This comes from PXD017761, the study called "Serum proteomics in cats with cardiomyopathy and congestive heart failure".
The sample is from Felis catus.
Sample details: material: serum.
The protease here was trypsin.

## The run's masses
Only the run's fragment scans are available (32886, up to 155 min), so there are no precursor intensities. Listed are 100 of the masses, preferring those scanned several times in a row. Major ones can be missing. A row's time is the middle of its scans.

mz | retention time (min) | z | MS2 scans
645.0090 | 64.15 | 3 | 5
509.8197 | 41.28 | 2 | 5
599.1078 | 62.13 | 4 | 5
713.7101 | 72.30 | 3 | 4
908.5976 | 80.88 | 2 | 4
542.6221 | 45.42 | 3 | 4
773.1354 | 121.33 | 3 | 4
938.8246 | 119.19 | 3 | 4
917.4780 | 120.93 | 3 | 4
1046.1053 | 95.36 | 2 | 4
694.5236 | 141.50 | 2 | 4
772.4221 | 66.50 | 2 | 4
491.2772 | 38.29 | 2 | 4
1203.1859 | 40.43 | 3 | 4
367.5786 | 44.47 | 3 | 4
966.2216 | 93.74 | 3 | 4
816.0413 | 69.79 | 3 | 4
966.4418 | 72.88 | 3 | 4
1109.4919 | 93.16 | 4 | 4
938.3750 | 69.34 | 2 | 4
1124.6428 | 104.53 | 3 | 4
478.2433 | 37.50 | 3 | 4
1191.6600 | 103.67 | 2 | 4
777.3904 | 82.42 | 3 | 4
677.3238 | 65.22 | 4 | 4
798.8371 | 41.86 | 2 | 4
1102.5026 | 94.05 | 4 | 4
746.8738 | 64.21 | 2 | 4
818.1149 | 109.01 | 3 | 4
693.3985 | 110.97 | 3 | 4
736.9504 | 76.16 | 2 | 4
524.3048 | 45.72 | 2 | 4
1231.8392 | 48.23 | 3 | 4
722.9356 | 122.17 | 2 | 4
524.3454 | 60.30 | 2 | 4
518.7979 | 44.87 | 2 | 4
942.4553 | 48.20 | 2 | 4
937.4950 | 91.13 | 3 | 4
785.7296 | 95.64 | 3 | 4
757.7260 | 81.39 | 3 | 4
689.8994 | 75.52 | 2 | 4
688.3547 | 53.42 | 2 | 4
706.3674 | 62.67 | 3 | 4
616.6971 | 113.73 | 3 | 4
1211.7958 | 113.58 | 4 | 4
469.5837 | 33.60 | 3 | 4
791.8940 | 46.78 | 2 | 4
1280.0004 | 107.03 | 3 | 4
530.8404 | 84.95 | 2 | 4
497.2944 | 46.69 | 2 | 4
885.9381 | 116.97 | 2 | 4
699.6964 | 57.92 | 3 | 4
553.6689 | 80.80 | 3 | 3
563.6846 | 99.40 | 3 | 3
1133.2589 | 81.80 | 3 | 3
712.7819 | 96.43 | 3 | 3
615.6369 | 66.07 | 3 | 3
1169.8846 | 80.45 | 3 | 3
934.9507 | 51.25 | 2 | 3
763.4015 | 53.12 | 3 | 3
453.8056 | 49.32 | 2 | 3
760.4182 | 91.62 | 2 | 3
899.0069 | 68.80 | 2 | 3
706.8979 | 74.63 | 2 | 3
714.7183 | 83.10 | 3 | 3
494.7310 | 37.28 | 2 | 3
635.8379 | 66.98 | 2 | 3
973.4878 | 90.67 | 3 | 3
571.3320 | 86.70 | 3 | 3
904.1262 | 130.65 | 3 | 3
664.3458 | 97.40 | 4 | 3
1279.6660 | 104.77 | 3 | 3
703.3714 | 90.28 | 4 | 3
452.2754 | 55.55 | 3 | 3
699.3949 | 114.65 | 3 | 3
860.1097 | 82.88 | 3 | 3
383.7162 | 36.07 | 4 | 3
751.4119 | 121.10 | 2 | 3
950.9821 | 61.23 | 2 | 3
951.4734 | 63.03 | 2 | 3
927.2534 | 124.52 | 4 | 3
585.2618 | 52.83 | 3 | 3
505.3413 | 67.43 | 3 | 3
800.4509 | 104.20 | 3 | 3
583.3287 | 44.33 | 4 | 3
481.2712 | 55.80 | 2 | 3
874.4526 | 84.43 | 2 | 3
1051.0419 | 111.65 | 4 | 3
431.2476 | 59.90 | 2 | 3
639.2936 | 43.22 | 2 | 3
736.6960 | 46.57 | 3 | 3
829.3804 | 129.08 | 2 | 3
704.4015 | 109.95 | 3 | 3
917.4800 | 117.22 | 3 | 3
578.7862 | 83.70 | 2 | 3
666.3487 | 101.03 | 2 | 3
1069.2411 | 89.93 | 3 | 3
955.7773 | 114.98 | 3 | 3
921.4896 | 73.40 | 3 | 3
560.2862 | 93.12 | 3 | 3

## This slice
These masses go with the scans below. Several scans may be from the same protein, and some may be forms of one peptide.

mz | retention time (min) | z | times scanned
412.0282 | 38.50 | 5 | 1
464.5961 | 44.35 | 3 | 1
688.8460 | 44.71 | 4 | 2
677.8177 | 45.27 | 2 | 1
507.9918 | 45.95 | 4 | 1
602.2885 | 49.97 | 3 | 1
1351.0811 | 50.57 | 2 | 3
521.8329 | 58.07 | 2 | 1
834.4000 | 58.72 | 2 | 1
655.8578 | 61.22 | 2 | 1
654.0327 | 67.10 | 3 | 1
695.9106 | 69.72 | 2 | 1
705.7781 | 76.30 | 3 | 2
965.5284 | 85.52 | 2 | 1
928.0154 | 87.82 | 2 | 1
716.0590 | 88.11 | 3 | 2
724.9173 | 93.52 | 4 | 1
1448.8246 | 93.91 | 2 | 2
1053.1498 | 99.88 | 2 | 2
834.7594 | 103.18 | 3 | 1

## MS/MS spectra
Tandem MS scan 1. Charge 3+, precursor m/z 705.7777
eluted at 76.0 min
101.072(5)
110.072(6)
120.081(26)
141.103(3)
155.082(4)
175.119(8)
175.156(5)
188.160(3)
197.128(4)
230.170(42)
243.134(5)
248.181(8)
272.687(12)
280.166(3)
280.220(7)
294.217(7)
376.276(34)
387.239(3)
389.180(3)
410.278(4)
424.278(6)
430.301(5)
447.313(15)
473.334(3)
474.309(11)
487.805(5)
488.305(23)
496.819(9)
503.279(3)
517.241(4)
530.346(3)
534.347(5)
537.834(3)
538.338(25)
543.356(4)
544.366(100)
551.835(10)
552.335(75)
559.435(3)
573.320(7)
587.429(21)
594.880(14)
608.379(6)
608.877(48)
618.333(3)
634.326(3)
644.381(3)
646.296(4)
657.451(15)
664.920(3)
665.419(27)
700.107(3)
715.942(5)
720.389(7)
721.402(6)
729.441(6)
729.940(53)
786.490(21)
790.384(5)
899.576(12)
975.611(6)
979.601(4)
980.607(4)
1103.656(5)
Likeliest peptide: [+229.1629]-VILYTITLTNPLAPK[+229.1629]
Est. probability: 75%
From: VASt domain-containing protein (GRAMD1B, A0ABI7ZGA2), if the peptide is right
Peak identities: 230.170 (whole tag), 272.687 (y3^2), 376.276 (y1), 473.334 (y2), 544.366 (y3), 657.451 (y4), 700.107 (precursor-NH3^3)

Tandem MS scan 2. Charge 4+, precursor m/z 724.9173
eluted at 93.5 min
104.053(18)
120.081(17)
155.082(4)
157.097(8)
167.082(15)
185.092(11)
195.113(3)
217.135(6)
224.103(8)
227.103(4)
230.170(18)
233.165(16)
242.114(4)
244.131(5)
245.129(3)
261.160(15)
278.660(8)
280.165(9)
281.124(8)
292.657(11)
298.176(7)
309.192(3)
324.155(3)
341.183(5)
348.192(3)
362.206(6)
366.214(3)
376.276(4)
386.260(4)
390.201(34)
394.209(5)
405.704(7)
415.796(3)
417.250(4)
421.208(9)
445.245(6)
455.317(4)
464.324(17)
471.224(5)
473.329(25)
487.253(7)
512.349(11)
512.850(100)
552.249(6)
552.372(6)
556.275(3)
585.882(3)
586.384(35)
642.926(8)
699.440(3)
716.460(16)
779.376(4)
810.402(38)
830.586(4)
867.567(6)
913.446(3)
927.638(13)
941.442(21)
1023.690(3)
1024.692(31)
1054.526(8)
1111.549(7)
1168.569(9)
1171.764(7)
Likeliest peptide: [+229.1629]-C[+57.0215]PPPEMLGGPSIFIFPPK[+229.1629]PK[+229.1629]
Est. probability: 99%
From: Ig-like domain-containing protein (A0ABI7Y1J8)
Peak identities: 104.053 (M immonium), 120.081 (F immonium), 155.082 (GP internal), 157.097 (PS-CO internal), 167.082 (PS-H2O internal), 185.092 (PS internal), 195.113 (PP internal), 217.135 (FP-CO internal), 224.103 (GPS-H2O internal), 227.103 (PE internal), 230.170 (whole tag), 233.165 (IF-CO internal), 242.114 (GPS internal), 245.129 (FP internal), 261.160 (IF internal), 280.165 (PSI-H2O internal), 298.176 (PSI internal), 324.155 (PPE internal), 348.192 (SIF internal), 362.206 (a1), 376.276 (y1), 390.201 (b1), 415.796 (y3^2), 421.208 (PPPE internal), 445.245 (PSIF internal), 455.317 (y2-H2O), 464.324 (y4^2), 471.224 (PEML internal), 473.329 (y2), 487.253 (b2), 512.850 (y5^2), 552.249 (PPPEM internal), 552.372 (PPK[+229.1629] internal), 586.384 (y6^2), 642.926 (y7^2), 699.440 (FPPK[+229.1629] internal), 716.460 (y8^2), 810.402 (b5), 830.586 (y3), 913.446 (a6), 927.638 (y4), 941.442 (b6), 1024.692 (y5), 1054.526 (b7), 1111.549 (b8), 1168.569 (b9), 1171.764 (y6)

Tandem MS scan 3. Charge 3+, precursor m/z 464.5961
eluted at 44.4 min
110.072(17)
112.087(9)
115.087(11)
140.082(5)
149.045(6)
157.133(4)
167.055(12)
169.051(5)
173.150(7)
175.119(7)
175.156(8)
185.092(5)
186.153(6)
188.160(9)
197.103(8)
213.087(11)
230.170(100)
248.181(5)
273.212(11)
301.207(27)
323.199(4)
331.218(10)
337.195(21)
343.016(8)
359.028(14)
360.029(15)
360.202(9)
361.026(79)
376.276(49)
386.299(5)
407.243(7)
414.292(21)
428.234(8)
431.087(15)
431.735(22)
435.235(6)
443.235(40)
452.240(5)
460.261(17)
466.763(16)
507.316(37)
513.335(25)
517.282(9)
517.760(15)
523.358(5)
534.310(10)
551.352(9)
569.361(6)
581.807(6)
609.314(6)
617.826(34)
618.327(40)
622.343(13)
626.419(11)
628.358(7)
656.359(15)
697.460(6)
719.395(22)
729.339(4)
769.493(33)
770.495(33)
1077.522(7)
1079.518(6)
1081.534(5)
Likeliest peptide: [+229.1629]-TEGRPDMK[+229.1629]
Est. probability: 99%
From: Apolipoprotein M (APOM, A0ABI7ZGX9)
Peak identities: 112.087 (R-NH3 immonium), 230.170 (whole tag), 331.218 (b1), 337.195 (b4^2), 360.202 (y4^2), 376.276 (y1), 443.235 (b6^2), 460.261 (b2), 466.763 (y6^2), 507.316 (y2), 517.282 (b3), 622.343 (y3), 656.359 (b4-NH3), 719.395 (y4)

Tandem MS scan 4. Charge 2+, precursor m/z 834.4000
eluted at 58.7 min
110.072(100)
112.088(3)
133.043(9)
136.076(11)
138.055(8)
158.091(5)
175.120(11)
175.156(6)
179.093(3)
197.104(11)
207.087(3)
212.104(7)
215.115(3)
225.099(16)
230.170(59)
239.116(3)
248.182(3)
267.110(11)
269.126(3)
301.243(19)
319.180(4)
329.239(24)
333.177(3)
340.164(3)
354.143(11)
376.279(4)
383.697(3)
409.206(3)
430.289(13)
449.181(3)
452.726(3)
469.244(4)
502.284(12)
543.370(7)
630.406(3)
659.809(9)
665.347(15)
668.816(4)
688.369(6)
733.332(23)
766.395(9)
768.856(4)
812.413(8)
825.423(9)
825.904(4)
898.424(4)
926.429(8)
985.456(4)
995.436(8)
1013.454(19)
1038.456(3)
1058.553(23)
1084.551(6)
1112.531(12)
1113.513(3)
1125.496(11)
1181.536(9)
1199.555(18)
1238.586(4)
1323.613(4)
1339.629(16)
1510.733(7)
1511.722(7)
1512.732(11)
Likeliest peptide: [+229.1629]-GNTYTC[+57.0215]SVSHEAL
Est. probability: 99%
From: Ig-like domain-containing protein (A0ABI7Y1J8)
Peak identities: 110.072 (H immonium), 133.043 (C(cam) immonium), 136.076 (Y immonium), 197.104 (SH-CO internal), 207.087 (SH-H2O internal), 225.099 (SH internal), 230.170 (whole tag), 239.116 (HE-CO internal), 267.110 (HE internal), 354.143 (SHE internal), 469.244 (y4), 502.284 (b3), 659.809 (b10-H2O^2), 665.347 (b4), 668.816 (b10^2), 733.332 (b11^2), 766.395 (b5), 768.856 (b12^2), 926.429 (b6), 985.456 (y9-H2O), 995.436 (b7-H2O), 1013.454 (b7), 1112.531 (b8), 1181.536 (b9-H2O), 1199.555 (b9)

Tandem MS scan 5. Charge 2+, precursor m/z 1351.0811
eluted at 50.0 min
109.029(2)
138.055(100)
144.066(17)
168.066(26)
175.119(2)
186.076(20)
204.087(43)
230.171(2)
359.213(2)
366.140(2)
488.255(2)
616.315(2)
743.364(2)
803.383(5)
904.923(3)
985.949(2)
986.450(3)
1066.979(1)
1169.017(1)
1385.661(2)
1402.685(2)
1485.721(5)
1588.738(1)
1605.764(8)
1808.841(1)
Likeliest peptide: [+229.1629]-EEQFN[+1298.4760]STYR
Est. probability: 90%
From: Ig-like domain-containing protein (A0ABI7Y1J8)
Peak identities: 138.055 (ox HexNAc fragment), 144.066 (ox HexNAc fragment), 168.066 (ox HexNAc-2H2O), 175.119 (y1), 186.076 (ox HexNAc-H2O), 204.087 (ox HexNAc), 230.171 (whole tag), 359.213 (b1), 366.140 (ox HexHexNAc), 488.255 (b2), 616.315 (b3), 803.383 (Y1^2), 904.923 (Y2^2), 985.949 (Y3^2), 986.450 (Y3^2 iso1), 1066.979 (Y4^2), 1402.685 (Y0), 1605.764 (Y1), 1808.841 (Y2)

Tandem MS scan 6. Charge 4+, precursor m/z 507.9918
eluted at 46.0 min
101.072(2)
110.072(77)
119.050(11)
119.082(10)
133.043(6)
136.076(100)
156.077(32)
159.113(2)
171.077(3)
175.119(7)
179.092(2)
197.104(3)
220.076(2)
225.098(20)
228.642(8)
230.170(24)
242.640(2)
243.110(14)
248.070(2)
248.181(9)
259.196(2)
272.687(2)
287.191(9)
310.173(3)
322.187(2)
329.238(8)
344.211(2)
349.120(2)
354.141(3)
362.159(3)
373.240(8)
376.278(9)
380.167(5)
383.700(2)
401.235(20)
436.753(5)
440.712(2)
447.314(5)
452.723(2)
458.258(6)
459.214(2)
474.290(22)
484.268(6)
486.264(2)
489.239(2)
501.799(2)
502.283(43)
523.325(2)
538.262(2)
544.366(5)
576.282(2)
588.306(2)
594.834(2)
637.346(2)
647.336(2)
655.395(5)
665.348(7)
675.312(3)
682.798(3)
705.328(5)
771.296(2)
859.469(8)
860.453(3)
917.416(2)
Likeliest peptide: [+229.1629]-GNTYTC[+57.0215]SVSHEALHSH
Est. probability: 99%
From: Ig-like domain-containing protein (A0ABI7Y1J8)
Peak identities: 110.072 (H immonium), 133.043 (C(cam) immonium), 136.076 (Y immonium), 156.077 (y1), 220.076 (C[+57.0215]S-CO internal), 225.098 (y2-H2O), 230.170 (whole tag), 243.110 (y2), 248.070 (C[+57.0215]S internal), 259.196 (a1), 287.191 (b1), 322.187 (ALH internal), 349.120 (TC[+57.0215]S internal), 354.141 (SHE internal), 362.159 (y3-H2O), 373.240 (a2), 380.167 (y3), 401.235 (b2), 459.214 (y8^2), 474.290 (a3), 484.268 (b3-H2O), 502.283 (b3), 637.346 (a4), 647.336 (b4-H2O), 665.348 (b4), 675.312 (y6-H2O), 682.798 (y12^2), 917.416 (y8)

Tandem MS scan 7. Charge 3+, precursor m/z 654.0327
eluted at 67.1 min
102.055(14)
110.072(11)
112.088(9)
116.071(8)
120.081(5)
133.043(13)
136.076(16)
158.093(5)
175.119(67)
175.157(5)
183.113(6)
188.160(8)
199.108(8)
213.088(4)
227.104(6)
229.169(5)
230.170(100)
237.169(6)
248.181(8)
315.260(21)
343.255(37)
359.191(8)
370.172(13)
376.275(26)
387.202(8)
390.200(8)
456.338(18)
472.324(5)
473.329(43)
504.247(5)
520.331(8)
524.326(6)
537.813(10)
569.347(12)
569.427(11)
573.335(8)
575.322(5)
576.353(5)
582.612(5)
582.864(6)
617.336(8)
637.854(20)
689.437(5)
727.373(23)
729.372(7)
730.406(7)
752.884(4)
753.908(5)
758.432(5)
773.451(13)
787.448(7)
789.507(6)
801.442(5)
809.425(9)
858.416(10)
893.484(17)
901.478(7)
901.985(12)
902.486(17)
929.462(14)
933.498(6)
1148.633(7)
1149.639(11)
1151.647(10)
Likeliest peptide: [+229.1629]-LLIYGNGNRPSGVPDR isolated at M+3
Est. probability: 35%
Alternatives: [+229.1629]-LLIYGN[+0.9840]GNRPSGVPDR isolated at M+2 - 30%; [+229.1629]-LLIYGNGN[+0.9840]RPSGVPDR isolated at M+2 - 10%
From: Ig lambda variable (A0A291NHA9), if the peptide is right
Peak identities (first sequence): 112.088 (R-NH3 immonium), 136.076 (Y immonium), 158.093 (y1-NH3), 175.119 (y1), 230.170 (whole tag), 315.260 (a1), 343.255 (b1), 370.172 (y3-NH3), 387.202 (y3), 456.338 (b2), 569.427 (b3), 727.373 (y7), 789.507 (b5)

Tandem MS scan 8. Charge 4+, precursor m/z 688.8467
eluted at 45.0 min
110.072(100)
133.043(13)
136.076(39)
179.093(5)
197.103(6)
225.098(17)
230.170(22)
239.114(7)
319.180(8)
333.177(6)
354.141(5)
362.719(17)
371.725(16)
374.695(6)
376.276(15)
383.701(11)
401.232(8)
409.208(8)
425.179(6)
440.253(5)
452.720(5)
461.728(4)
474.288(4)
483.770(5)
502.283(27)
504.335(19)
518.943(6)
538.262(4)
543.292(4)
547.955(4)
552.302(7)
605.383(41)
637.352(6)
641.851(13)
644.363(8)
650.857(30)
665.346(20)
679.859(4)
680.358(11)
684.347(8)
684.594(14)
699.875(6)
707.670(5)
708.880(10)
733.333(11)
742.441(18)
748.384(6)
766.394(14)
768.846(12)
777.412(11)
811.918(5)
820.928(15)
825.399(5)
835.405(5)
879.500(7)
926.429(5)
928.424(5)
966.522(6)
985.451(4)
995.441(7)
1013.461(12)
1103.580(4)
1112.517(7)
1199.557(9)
Relative to scan 6, this peptide measures about 723.42 Da heavier. Shared peaks include scan 6's b2, b3 and b4. Moved by the same mass, divided by the ion's charge: that scan's y1 to 879.500 (y5 here), y8^2 to 820.928 (y12^2 here).
Likeliest peptide: [+229.1629]-GNTYTC[+57.0215]SVSHEALHSHHTQK[+229.1629]
Est. probability: 99%
From: Ig-like domain-containing protein (A0ABI7Y1J8)
Peak identities: 110.072 (H immonium), 133.043 (C(cam) immonium), 136.076 (Y immonium), 197.103 (SH-CO internal), 225.098 (SH internal), 230.170 (whole tag), 239.114 (HT internal), 354.141 (SHE internal), 362.719 (y4-H2O^2), 371.725 (y4^2), 376.276 (y1), 401.232 (b2), 425.179 (SHEA internal), 440.253 (y5^2), 474.288 (a3), 483.770 (y6^2), 502.283 (b3), 504.335 (y2), 543.292 (y7-H2O^2), 552.302 (y7^2), 605.383 (y3), 637.352 (a4), 644.363 (y9^2), 665.346 (b4), 684.347 (precursor-H2O^4), 684.594 (precursor-NH3^4), 699.875 (y10-H2O^2), 708.880 (y10^2), 733.333 (b11^2), 742.441 (y4), 748.384 (b5-H2O), 766.394 (b5), 768.846 (b12^2), 777.412 (y11^2), 811.918 (y12-H2O^2), 820.928 (y12^2), 825.399 (b13^2), 879.500 (y5), 926.429 (b6), 995.441 (b7-H2O), 1013.461 (b7), 1112.517 (b8), 1199.557 (b9)

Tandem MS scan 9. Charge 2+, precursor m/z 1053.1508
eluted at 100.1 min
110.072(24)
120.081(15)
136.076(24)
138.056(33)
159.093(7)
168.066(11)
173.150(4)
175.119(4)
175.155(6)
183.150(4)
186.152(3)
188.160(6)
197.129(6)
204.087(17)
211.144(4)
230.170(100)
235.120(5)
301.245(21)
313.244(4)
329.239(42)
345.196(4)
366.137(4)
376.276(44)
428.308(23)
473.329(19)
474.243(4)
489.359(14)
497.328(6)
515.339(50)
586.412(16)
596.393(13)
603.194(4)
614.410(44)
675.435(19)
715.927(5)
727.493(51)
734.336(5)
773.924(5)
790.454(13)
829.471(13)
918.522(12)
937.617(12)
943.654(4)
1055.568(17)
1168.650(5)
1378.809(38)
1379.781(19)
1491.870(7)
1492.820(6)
Likeliest peptide: [+229.1629]-VVSVLPILHQDWLK[+229.1629]
Est. probability: 99%
From: Ig-like domain-containing protein (A0ABI7Y1J8)
Peak identities: 110.072 (H immonium), 159.093 (W immonium), 183.150 (LP-CO internal), 211.144 (LP internal), 230.170 (whole tag), 301.245 (a1), 329.239 (b1), 376.276 (y1), 428.308 (b2), 489.359 (y2), 497.328 (b3-H2O), 515.339 (b3), 586.412 (a4), 596.393 (b4-H2O), 614.410 (b4), 675.435 (y3), 715.927 (b11^2), 727.493 (b5), 790.454 (y4), 918.522 (y5), 937.617 (b7), 1055.568 (y6), 1168.650 (y7), 1378.809 (y9), 1491.870 (y10)

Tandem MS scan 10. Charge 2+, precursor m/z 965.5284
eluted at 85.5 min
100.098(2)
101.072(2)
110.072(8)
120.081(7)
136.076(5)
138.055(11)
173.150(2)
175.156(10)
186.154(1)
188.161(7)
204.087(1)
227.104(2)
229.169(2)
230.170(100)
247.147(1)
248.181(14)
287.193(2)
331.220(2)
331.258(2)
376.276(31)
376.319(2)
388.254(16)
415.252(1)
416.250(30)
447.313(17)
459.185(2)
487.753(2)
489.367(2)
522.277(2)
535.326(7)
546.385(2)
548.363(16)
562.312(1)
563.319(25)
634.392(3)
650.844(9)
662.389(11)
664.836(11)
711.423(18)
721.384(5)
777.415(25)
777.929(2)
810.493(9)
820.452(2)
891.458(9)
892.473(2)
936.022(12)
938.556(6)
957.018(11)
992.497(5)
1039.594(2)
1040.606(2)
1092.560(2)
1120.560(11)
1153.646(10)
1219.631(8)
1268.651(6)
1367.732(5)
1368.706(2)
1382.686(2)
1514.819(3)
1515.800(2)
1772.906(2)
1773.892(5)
Likeliest peptide: [+229.1629]-WFVDNTQVYTAK[+229.1629]
Est. probability: 99%
From: Ig-like domain-containing protein (A0ABI7Y1J8)
Peak identities: 101.072 (Q immonium), 120.081 (F immonium), 136.076 (Y immonium), 230.170 (whole tag), 376.276 (y1), 388.254 (a1), 416.250 (b1), 447.313 (y2), 459.185 (DNTQ internal), 535.326 (a2), 548.363 (y3), 563.319 (b2), 634.392 (a3), 662.389 (b3), 711.423 (y4), 777.415 (b4), 810.493 (y5), 891.458 (b5), 938.556 (y6), 957.018 (precursor-NH3^2), 992.497 (b6), 1039.594 (y7), 1040.606 (y7 iso1), 1120.560 (b7), 1153.646 (y8), 1219.631 (b8), 1268.651 (y9), 1367.732 (y10), 1382.686 (b9), 1514.819 (y11)

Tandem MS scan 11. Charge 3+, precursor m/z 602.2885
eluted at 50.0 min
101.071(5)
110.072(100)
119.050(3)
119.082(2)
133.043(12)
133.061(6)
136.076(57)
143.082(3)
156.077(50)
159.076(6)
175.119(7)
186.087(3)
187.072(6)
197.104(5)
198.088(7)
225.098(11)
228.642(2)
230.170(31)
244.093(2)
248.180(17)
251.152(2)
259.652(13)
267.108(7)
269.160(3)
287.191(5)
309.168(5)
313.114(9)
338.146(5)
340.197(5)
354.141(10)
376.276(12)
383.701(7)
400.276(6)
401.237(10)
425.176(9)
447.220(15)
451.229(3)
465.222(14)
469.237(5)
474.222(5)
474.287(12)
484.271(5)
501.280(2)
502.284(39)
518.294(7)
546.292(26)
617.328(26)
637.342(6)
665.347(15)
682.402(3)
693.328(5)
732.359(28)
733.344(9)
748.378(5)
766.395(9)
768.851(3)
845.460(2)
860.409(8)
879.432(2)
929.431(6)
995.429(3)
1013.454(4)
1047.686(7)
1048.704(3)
Against scan 4, this peptide measures about 137.06 Da heavier. The peaks in common include scan 4's b3, b4, b5, b7, b11^2 and b12^2.
Likeliest peptide: [+229.1629]-GNTYTC[+57.0215]SVSHEALH
Est. probability: 99%
From: Ig-like domain-containing protein (A0ABI7Y1J8)
Peak identities: 110.072 (H immonium), 133.043 (C(cam) immonium), 136.076 (Y immonium), 156.077 (y1), 197.104 (SH-CO internal), 225.098 (SH internal), 230.170 (whole tag), 251.152 (y2-H2O), 267.108 (HE internal), 269.160 (y2), 287.191 (b1), 338.146 (HEA internal), 340.197 (y3), 354.141 (SHE internal), 401.237 (b2), 425.176 (SHEA internal), 451.229 (y4-H2O), 469.237 (y4), 474.287 (a3), 484.271 (b3-H2O), 502.284 (b3), 665.347 (b4), 693.328 (y6), 733.344 (b11^2), 748.378 (b5-H2O), 766.395 (b5), 768.851 (b12^2), 879.432 (y8), 1013.454 (b7)

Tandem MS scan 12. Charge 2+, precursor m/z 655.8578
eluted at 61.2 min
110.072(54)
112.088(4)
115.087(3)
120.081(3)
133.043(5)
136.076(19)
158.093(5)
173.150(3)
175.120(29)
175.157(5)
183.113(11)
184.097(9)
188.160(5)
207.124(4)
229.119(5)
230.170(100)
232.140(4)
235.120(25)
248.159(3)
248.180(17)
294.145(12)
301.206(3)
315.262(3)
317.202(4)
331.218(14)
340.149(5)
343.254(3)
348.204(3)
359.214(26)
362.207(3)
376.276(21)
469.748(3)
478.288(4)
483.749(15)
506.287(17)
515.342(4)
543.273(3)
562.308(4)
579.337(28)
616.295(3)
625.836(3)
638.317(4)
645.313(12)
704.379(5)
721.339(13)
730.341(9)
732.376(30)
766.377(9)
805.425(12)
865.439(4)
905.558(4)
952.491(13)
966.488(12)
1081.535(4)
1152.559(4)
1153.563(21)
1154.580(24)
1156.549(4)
Likeliest peptide: [+229.1629]-EFPEPHLGR
Est. probability: 98%
From: Apolipoprotein M (APOM, A0ABI7ZGX9)
Peak identities: 110.072 (H immonium), 112.088 (R-NH3 immonium), 120.081 (F immonium), 158.093 (y1-NH3), 175.120 (y1), 230.170 (whole tag), 232.140 (y2), 331.218 (a1), 348.204 (PHL internal), 359.214 (b1), 478.288 (a2), 483.749 (b6^2), 506.287 (b2), 562.308 (y5-NH3), 579.337 (y5), 704.379 (a4), 732.376 (b4), 805.425 (y7), 952.491 (y8), 966.488 (b6)

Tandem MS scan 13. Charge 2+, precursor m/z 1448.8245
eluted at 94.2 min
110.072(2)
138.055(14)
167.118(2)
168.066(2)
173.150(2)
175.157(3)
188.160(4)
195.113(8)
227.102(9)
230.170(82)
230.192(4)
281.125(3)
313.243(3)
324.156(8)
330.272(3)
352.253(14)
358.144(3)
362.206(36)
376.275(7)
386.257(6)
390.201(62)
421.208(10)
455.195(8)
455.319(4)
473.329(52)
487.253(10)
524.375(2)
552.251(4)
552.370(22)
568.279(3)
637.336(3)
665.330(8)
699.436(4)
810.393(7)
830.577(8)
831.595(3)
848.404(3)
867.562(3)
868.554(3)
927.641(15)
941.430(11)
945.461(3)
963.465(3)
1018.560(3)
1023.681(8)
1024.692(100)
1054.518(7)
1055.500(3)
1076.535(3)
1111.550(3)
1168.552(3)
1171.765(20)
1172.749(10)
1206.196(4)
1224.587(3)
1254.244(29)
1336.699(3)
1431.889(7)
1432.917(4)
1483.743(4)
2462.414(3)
The same neutral mass as scan 2, in a different charge state. The peaks in common include scan 2's b8, b9, y1, y2, y3, y4, y5 and y6.
Likeliest peptide: [+229.1629]-C[+57.0215]PPPEMLGGPSIFIFPPK[+229.1629]PK[+229.1629]
Est. probability: 99%
From: Ig-like domain-containing protein (A0ABI7Y1J8)
Peak identities: 167.118 (PP-CO internal), 195.113 (PP internal), 227.102 (PE internal), 230.170 (whole tag), 324.156 (PPE internal), 358.144 (PEM internal), 362.206 (a1), 376.275 (y1), 390.201 (b1), 421.208 (PPPE internal), 455.195 (PPEM internal), 455.319 (y2-H2O), 473.329 (y2), 487.253 (b2), 552.251 (PPPEM internal), 552.370 (PPK[+229.1629] internal), 568.279 (PPEML internal), 665.330 (PPPEML internal), 699.436 (FPPK[+229.1629] internal), 810.393 (b5), 830.577 (y3), 927.641 (y4), 941.430 (b6), 1024.692 (y5), 1054.518 (b7), 1111.550 (b8), 1168.552 (b9), 1171.765 (y6), 1254.244 (y19^2), 1431.889 (y8)

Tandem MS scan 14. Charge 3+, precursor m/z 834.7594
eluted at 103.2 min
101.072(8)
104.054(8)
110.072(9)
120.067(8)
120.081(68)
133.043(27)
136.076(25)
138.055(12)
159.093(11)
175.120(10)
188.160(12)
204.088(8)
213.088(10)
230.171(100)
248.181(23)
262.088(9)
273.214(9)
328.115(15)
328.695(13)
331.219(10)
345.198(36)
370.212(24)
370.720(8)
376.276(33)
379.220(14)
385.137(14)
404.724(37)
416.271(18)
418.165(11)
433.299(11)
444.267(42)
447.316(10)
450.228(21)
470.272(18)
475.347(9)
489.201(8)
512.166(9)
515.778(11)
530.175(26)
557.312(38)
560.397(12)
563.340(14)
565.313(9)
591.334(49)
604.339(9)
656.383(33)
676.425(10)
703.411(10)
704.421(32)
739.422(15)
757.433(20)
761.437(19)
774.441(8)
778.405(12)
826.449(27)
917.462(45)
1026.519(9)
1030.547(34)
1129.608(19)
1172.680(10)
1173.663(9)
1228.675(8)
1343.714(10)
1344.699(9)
Likeliest peptide: [+229.1629]-TPEVTC[+57.0215]LVVDLGPDDSDVQIT
Est. probability: 99%
From: Ig-like domain-containing protein (A0ABI7Y1J8)
Peak identities: 101.072 (Q immonium), 120.067 (y1), 133.043 (C(cam) immonium), 230.171 (whole tag), 331.219 (b1), 557.312 (b3), 656.383 (b4), 739.422 (b5-H2O), 757.433 (b5), 917.462 (b6), 1030.547 (b7), 1129.608 (b8), 1228.675 (b9), 1343.714 (b10)

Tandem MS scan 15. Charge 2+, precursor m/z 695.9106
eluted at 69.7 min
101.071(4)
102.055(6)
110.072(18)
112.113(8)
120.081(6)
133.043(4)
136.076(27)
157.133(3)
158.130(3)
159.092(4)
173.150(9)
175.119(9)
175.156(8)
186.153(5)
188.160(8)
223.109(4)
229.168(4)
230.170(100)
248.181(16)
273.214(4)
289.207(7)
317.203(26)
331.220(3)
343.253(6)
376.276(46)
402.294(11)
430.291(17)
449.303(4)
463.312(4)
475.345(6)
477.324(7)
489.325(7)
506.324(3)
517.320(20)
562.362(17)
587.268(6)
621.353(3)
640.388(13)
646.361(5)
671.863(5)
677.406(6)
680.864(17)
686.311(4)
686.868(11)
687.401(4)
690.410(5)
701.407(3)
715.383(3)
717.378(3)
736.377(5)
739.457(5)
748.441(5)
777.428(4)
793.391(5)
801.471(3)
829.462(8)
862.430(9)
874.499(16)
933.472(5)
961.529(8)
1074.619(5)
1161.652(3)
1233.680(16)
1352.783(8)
Likeliest peptide: [+229.1629]-SLSPSQWK[+229.1629]
Est. probability: 99%
From: IgG lambda chain constant region (A0A291NH33)
Peak identities: 101.071 (Q immonium), 159.092 (W immonium), 230.170 (whole tag), 289.207 (a1), 317.203 (b1), 376.276 (y1), 402.294 (a2), 430.291 (b2), 489.325 (a3), 517.320 (b3), 562.362 (y2), 687.401 (precursor-NH3^2), 690.410 (y3), 701.407 (b5), 801.471 (a6), 829.462 (b6), 874.499 (y5), 961.529 (y6), 1074.619 (y7)

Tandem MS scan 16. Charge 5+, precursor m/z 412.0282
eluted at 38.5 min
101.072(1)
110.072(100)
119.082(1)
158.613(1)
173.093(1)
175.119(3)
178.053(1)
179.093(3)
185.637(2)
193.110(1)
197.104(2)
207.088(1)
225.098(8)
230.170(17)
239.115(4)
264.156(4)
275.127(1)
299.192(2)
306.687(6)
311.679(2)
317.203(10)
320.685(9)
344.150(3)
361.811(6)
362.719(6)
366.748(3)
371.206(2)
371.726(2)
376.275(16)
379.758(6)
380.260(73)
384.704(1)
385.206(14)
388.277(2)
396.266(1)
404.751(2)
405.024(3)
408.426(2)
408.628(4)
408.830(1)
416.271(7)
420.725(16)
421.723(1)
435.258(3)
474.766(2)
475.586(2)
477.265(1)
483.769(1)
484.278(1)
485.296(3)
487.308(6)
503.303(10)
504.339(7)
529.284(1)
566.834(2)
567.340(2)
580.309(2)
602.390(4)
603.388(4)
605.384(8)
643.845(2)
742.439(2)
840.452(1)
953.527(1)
Against scan 8, this peptide measures about 696.25 Da lighter. The peaks in common include scan 8's y1, y2, y3, y4, y4^2 and y6^2. Moved by the same mass, divided by the ion's charge: that scan's b7 to 317.203 (b1 here), b8 to 416.271 (b2 here), b9 to 503.303 (b3 here), b11^2 to 385.206 (b5^2 here), b12^2 to 420.725 (b6^2 here).
Likeliest peptide: [+229.1629]-SVSHEALHSHHTQK[+229.1629]
Est. probability: 99%
From: Ig-like domain-containing protein (A0ABI7Y1J8)
Peak identities: 101.072 (Q immonium), 110.072 (H immonium), 197.104 (SH-CO internal), 207.088 (SH-H2O internal), 225.098 (SH internal), 230.170 (whole tag), 239.115 (HT internal), 275.127 (HH internal), 311.679 (b4-H2O^2), 317.203 (b1), 320.685 (b4^2), 362.719 (y4-H2O^2), 371.726 (y4^2), 376.275 (y1), 385.206 (b5^2), 388.277 (a2), 408.426 (precursor-H2O^5), 408.628 (precursor-H2O^5 iso1), 408.830 (precursor-H2O^5 iso2), 416.271 (b2), 420.725 (b6^2), 474.766 (y6-H2O^2), 477.265 (b7^2), 483.769 (y6^2), 485.296 (b3-H2O), 487.308 (y2-NH3), 503.303 (b3), 504.339 (y2), 580.309 (b9-H2O^2), 605.384 (y3), 742.439 (y4), 953.527 (b7)

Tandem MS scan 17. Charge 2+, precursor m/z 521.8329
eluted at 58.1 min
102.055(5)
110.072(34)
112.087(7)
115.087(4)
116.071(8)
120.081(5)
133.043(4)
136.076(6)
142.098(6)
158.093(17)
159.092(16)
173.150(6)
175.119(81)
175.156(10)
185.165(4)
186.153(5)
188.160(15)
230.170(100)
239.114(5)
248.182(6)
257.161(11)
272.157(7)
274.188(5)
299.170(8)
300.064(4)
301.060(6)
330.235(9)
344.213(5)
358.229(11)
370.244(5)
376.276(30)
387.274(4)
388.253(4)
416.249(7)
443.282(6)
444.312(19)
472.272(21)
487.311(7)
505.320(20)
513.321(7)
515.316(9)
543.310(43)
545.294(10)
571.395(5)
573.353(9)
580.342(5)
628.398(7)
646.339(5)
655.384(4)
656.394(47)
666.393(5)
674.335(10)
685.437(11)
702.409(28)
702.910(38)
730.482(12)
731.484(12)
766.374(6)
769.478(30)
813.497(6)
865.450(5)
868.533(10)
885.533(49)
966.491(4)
Likeliest peptide: no confident match

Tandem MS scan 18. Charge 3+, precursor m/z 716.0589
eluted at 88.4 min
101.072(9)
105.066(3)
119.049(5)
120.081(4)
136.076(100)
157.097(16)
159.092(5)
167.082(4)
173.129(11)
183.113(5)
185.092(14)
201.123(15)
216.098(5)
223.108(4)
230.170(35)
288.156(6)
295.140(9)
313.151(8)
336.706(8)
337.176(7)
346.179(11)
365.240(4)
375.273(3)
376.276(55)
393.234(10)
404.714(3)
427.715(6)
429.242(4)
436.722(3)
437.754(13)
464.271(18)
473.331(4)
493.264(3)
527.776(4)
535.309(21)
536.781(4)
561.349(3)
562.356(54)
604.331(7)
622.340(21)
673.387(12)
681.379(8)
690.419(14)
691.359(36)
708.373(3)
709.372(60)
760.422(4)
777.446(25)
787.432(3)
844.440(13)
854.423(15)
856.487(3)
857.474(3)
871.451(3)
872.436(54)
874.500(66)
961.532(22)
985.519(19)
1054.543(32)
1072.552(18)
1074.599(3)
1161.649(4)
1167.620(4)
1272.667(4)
Against scan 15, this peptide measures about 755.35 Da heavier. Shared peaks include that scan's y1, y2, y3, y5 and y6. Shifted by that mass: scan 15's b1 to 1072.552 (b8 here), b3 to 1272.667 (b10 here).
Likeliest peptide: [+229.1629]-YAASSYLSLSPSQWK[+229.1629]
Est. probability: 99%
From: IgG lambda chain constant region (A0A291NH33)
Peak identities: 101.072 (Q immonium), 136.076 (Y immonium), 157.097 (SP-CO internal), 159.092 (W immonium), 167.082 (SP-H2O internal), 173.129 (LS-CO internal), 183.113 (LS-H2O internal), 185.092 (SP internal), 201.123 (LS internal), 216.098 (SQ internal), 230.170 (whole tag), 288.156 (SLS internal), 295.140 (PSQ-H2O internal), 313.151 (PSQ internal), 365.240 (a1), 376.276 (y1), 393.234 (b1), 429.242 (y5-NH3^2), 437.754 (y5^2), 464.271 (b2), 535.309 (b3), 562.356 (y2), 604.331 (b4-H2O), 622.340 (b4), 673.387 (y3-NH3), 681.379 (a5), 690.419 (y3), 691.359 (b5-H2O), 709.372 (b5), 760.422 (y4-NH3), 777.446 (y4), 844.440 (a6), 854.423 (b6-H2O), 856.487 (y5-H2O), 857.474 (y5-NH3), 872.436 (b6), 874.500 (y5), 961.532 (y6), 985.519 (b7), 1054.543 (b8-H2O), 1072.552 (b8), 1161.649 (y8), 1167.620 (b9-H2O), 1272.667 (b10)

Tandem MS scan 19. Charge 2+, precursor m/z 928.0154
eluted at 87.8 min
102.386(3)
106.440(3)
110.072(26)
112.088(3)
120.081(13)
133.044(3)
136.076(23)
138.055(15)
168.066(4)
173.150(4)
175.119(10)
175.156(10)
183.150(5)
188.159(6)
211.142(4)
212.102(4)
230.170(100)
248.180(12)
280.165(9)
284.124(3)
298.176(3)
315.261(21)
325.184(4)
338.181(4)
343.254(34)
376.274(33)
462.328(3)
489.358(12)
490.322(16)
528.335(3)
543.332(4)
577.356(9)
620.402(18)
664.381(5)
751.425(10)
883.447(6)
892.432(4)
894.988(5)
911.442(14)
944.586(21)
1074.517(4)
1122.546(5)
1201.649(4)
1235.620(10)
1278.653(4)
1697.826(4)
Likeliest peptide: [+229.1629]-LFSSSC[+57.0215]PGGIMLK[+229.1629]
Est. probability: 99%
From: Apolipoprotein M (APOM, A0ABI7ZGX9)
Peak identities: 120.081 (F immonium), 133.044 (C(cam) immonium), 212.102 (PGG internal), 230.170 (whole tag), 315.261 (a1), 325.184 (PGGI internal), 343.254 (b1), 376.274 (y1), 462.328 (a2), 489.358 (y2), 490.322 (b2), 577.356 (b3), 620.402 (y3), 664.381 (b4), 751.425 (b5), 911.442 (b6), 944.586 (y7), 1122.546 (b9), 1235.620 (b10), 1278.653 (y10)

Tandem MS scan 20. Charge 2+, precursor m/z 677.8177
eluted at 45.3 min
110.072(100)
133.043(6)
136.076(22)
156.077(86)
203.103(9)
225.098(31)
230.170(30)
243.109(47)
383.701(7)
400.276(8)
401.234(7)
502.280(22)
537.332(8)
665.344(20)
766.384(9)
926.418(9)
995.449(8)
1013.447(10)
Against scan 4, this peptide measures about 313.16 Da lighter. The peaks in common include that scan's b3, b4, b5, b6 and b7. Moved by the same mass: scan 4's y4 to 156.077 (y1 here).
Likeliest peptide: [+229.1629]-GNTYTC[+57.0215]SVSH
Est. probability: 99%
From: Ig-like domain-containing protein (A0ABI7Y1J8)
Peak identities: 110.072 (H immonium), 133.043 (C(cam) immonium), 136.076 (Y immonium), 156.077 (y1), 225.098 (y2-H2O), 230.170 (whole tag), 243.109 (y2), 401.234 (b2), 502.280 (b3), 665.344 (b4), 766.384 (b5), 926.418 (b6), 995.449 (b7-H2O), 1013.447 (b7)

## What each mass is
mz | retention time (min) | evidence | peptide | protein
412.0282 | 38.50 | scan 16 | [+229.1629]-SVSHEALHSHHTQK[+229.1629] | Ig-like domain-containing protein (A0ABI7Y1J8)
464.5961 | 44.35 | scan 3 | [+229.1629]-TEGRPDMK[+229.1629] | APOM
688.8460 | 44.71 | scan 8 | [+229.1629]-GNTYTC[+57.0215]SVSHEALHSHHTQK[+229.1629] | Ig-like domain-containing protein (A0ABI7Y1J8)
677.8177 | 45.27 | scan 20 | [+229.1629]-GNTYTC[+57.0215]SVSH | Ig-like domain-containing protein (A0ABI7Y1J8)
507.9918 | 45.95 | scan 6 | [+229.1629]-GNTYTC[+57.0215]SVSHEALHSH | Ig-like domain-containing protein (A0ABI7Y1J8)
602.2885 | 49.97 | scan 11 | [+229.1629]-GNTYTC[+57.0215]SVSHEALH | Ig-like domain-containing protein (A0ABI7Y1J8)
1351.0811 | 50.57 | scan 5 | [+229.1629]-EEQFN[+1298.4760]STYR | Ig-like domain-containing protein (A0ABI7Y1J8)
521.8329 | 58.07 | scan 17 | unknown | -
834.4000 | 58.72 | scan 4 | [+229.1629]-GNTYTC[+57.0215]SVSHEAL | Ig-like domain-containing protein (A0ABI7Y1J8)
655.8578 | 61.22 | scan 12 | [+229.1629]-EFPEPHLGR | APOM
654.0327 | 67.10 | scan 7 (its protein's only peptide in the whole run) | [+229.1629]-LLIYGNGNRPSGVPDR isolated at M+3 (only a guess) | Ig lambda variable (A0A291NHA9), if the peptide is right (rests on one peptide)
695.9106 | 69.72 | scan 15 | [+229.1629]-SLSPSQWK[+229.1629] | IgG lambda chain constant region (A0A291NH33)
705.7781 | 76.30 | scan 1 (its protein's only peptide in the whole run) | [+229.1629]-VILYTITLTNPLAPK[+229.1629] (uncertain) | GRAMD1B, if the peptide is right (rests on one peptide)
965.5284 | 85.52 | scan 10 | [+229.1629]-WFVDNTQVYTAK[+229.1629] | Ig-like domain-containing protein (A0ABI7Y1J8)
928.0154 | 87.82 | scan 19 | [+229.1629]-LFSSSC[+57.0215]PGGIMLK[+229.1629] | APOM
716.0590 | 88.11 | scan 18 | [+229.1629]-YAASSYLSLSPSQWK[+229.1629] | IgG lambda chain constant region (A0A291NH33)
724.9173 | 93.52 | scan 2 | [+229.1629]-C[+57.0215]PPPEMLGGPSIFIFPPK[+229.1629]PK[+229.1629] | Ig-like domain-containing protein (A0ABI7Y1J8)
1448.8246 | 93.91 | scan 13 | [+229.1629]-C[+57.0215]PPPEMLGGPSIFIFPPK[+229.1629]PK[+229.1629] | Ig-like domain-containing protein (A0ABI7Y1J8)
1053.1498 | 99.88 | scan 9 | [+229.1629]-VVSVLPILHQDWLK[+229.1629] | Ig-like domain-containing protein (A0ABI7Y1J8)
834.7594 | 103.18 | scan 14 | [+229.1629]-TPEVTC[+57.0215]LVVDLGPDDSDVQIT | Ig-like domain-containing protein (A0ABI7Y1J8)

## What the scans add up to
- Scans 2, 4, 5, 6, 8, 9, 10, 11, 13, 14, 16 and 20: 11 peptides of Ig-like domain-containing protein (A0ABI7Y1J8). These scans cover residues 251-270, 278-310, 315-337 and 444-463 of its 471 residues.
- Scans 3, 12 and 19: 3 peptides of Apolipoprotein M (APOM, A0ABI7ZGX9). These scans cover residues 35-43, 110-117 and 120-132 of its 185 residues.
- Scans 15 and 18: 2 peptides of IgG lambda chain constant region (A0A291NH33). These scans cover residues 31-45 of its 71 residues.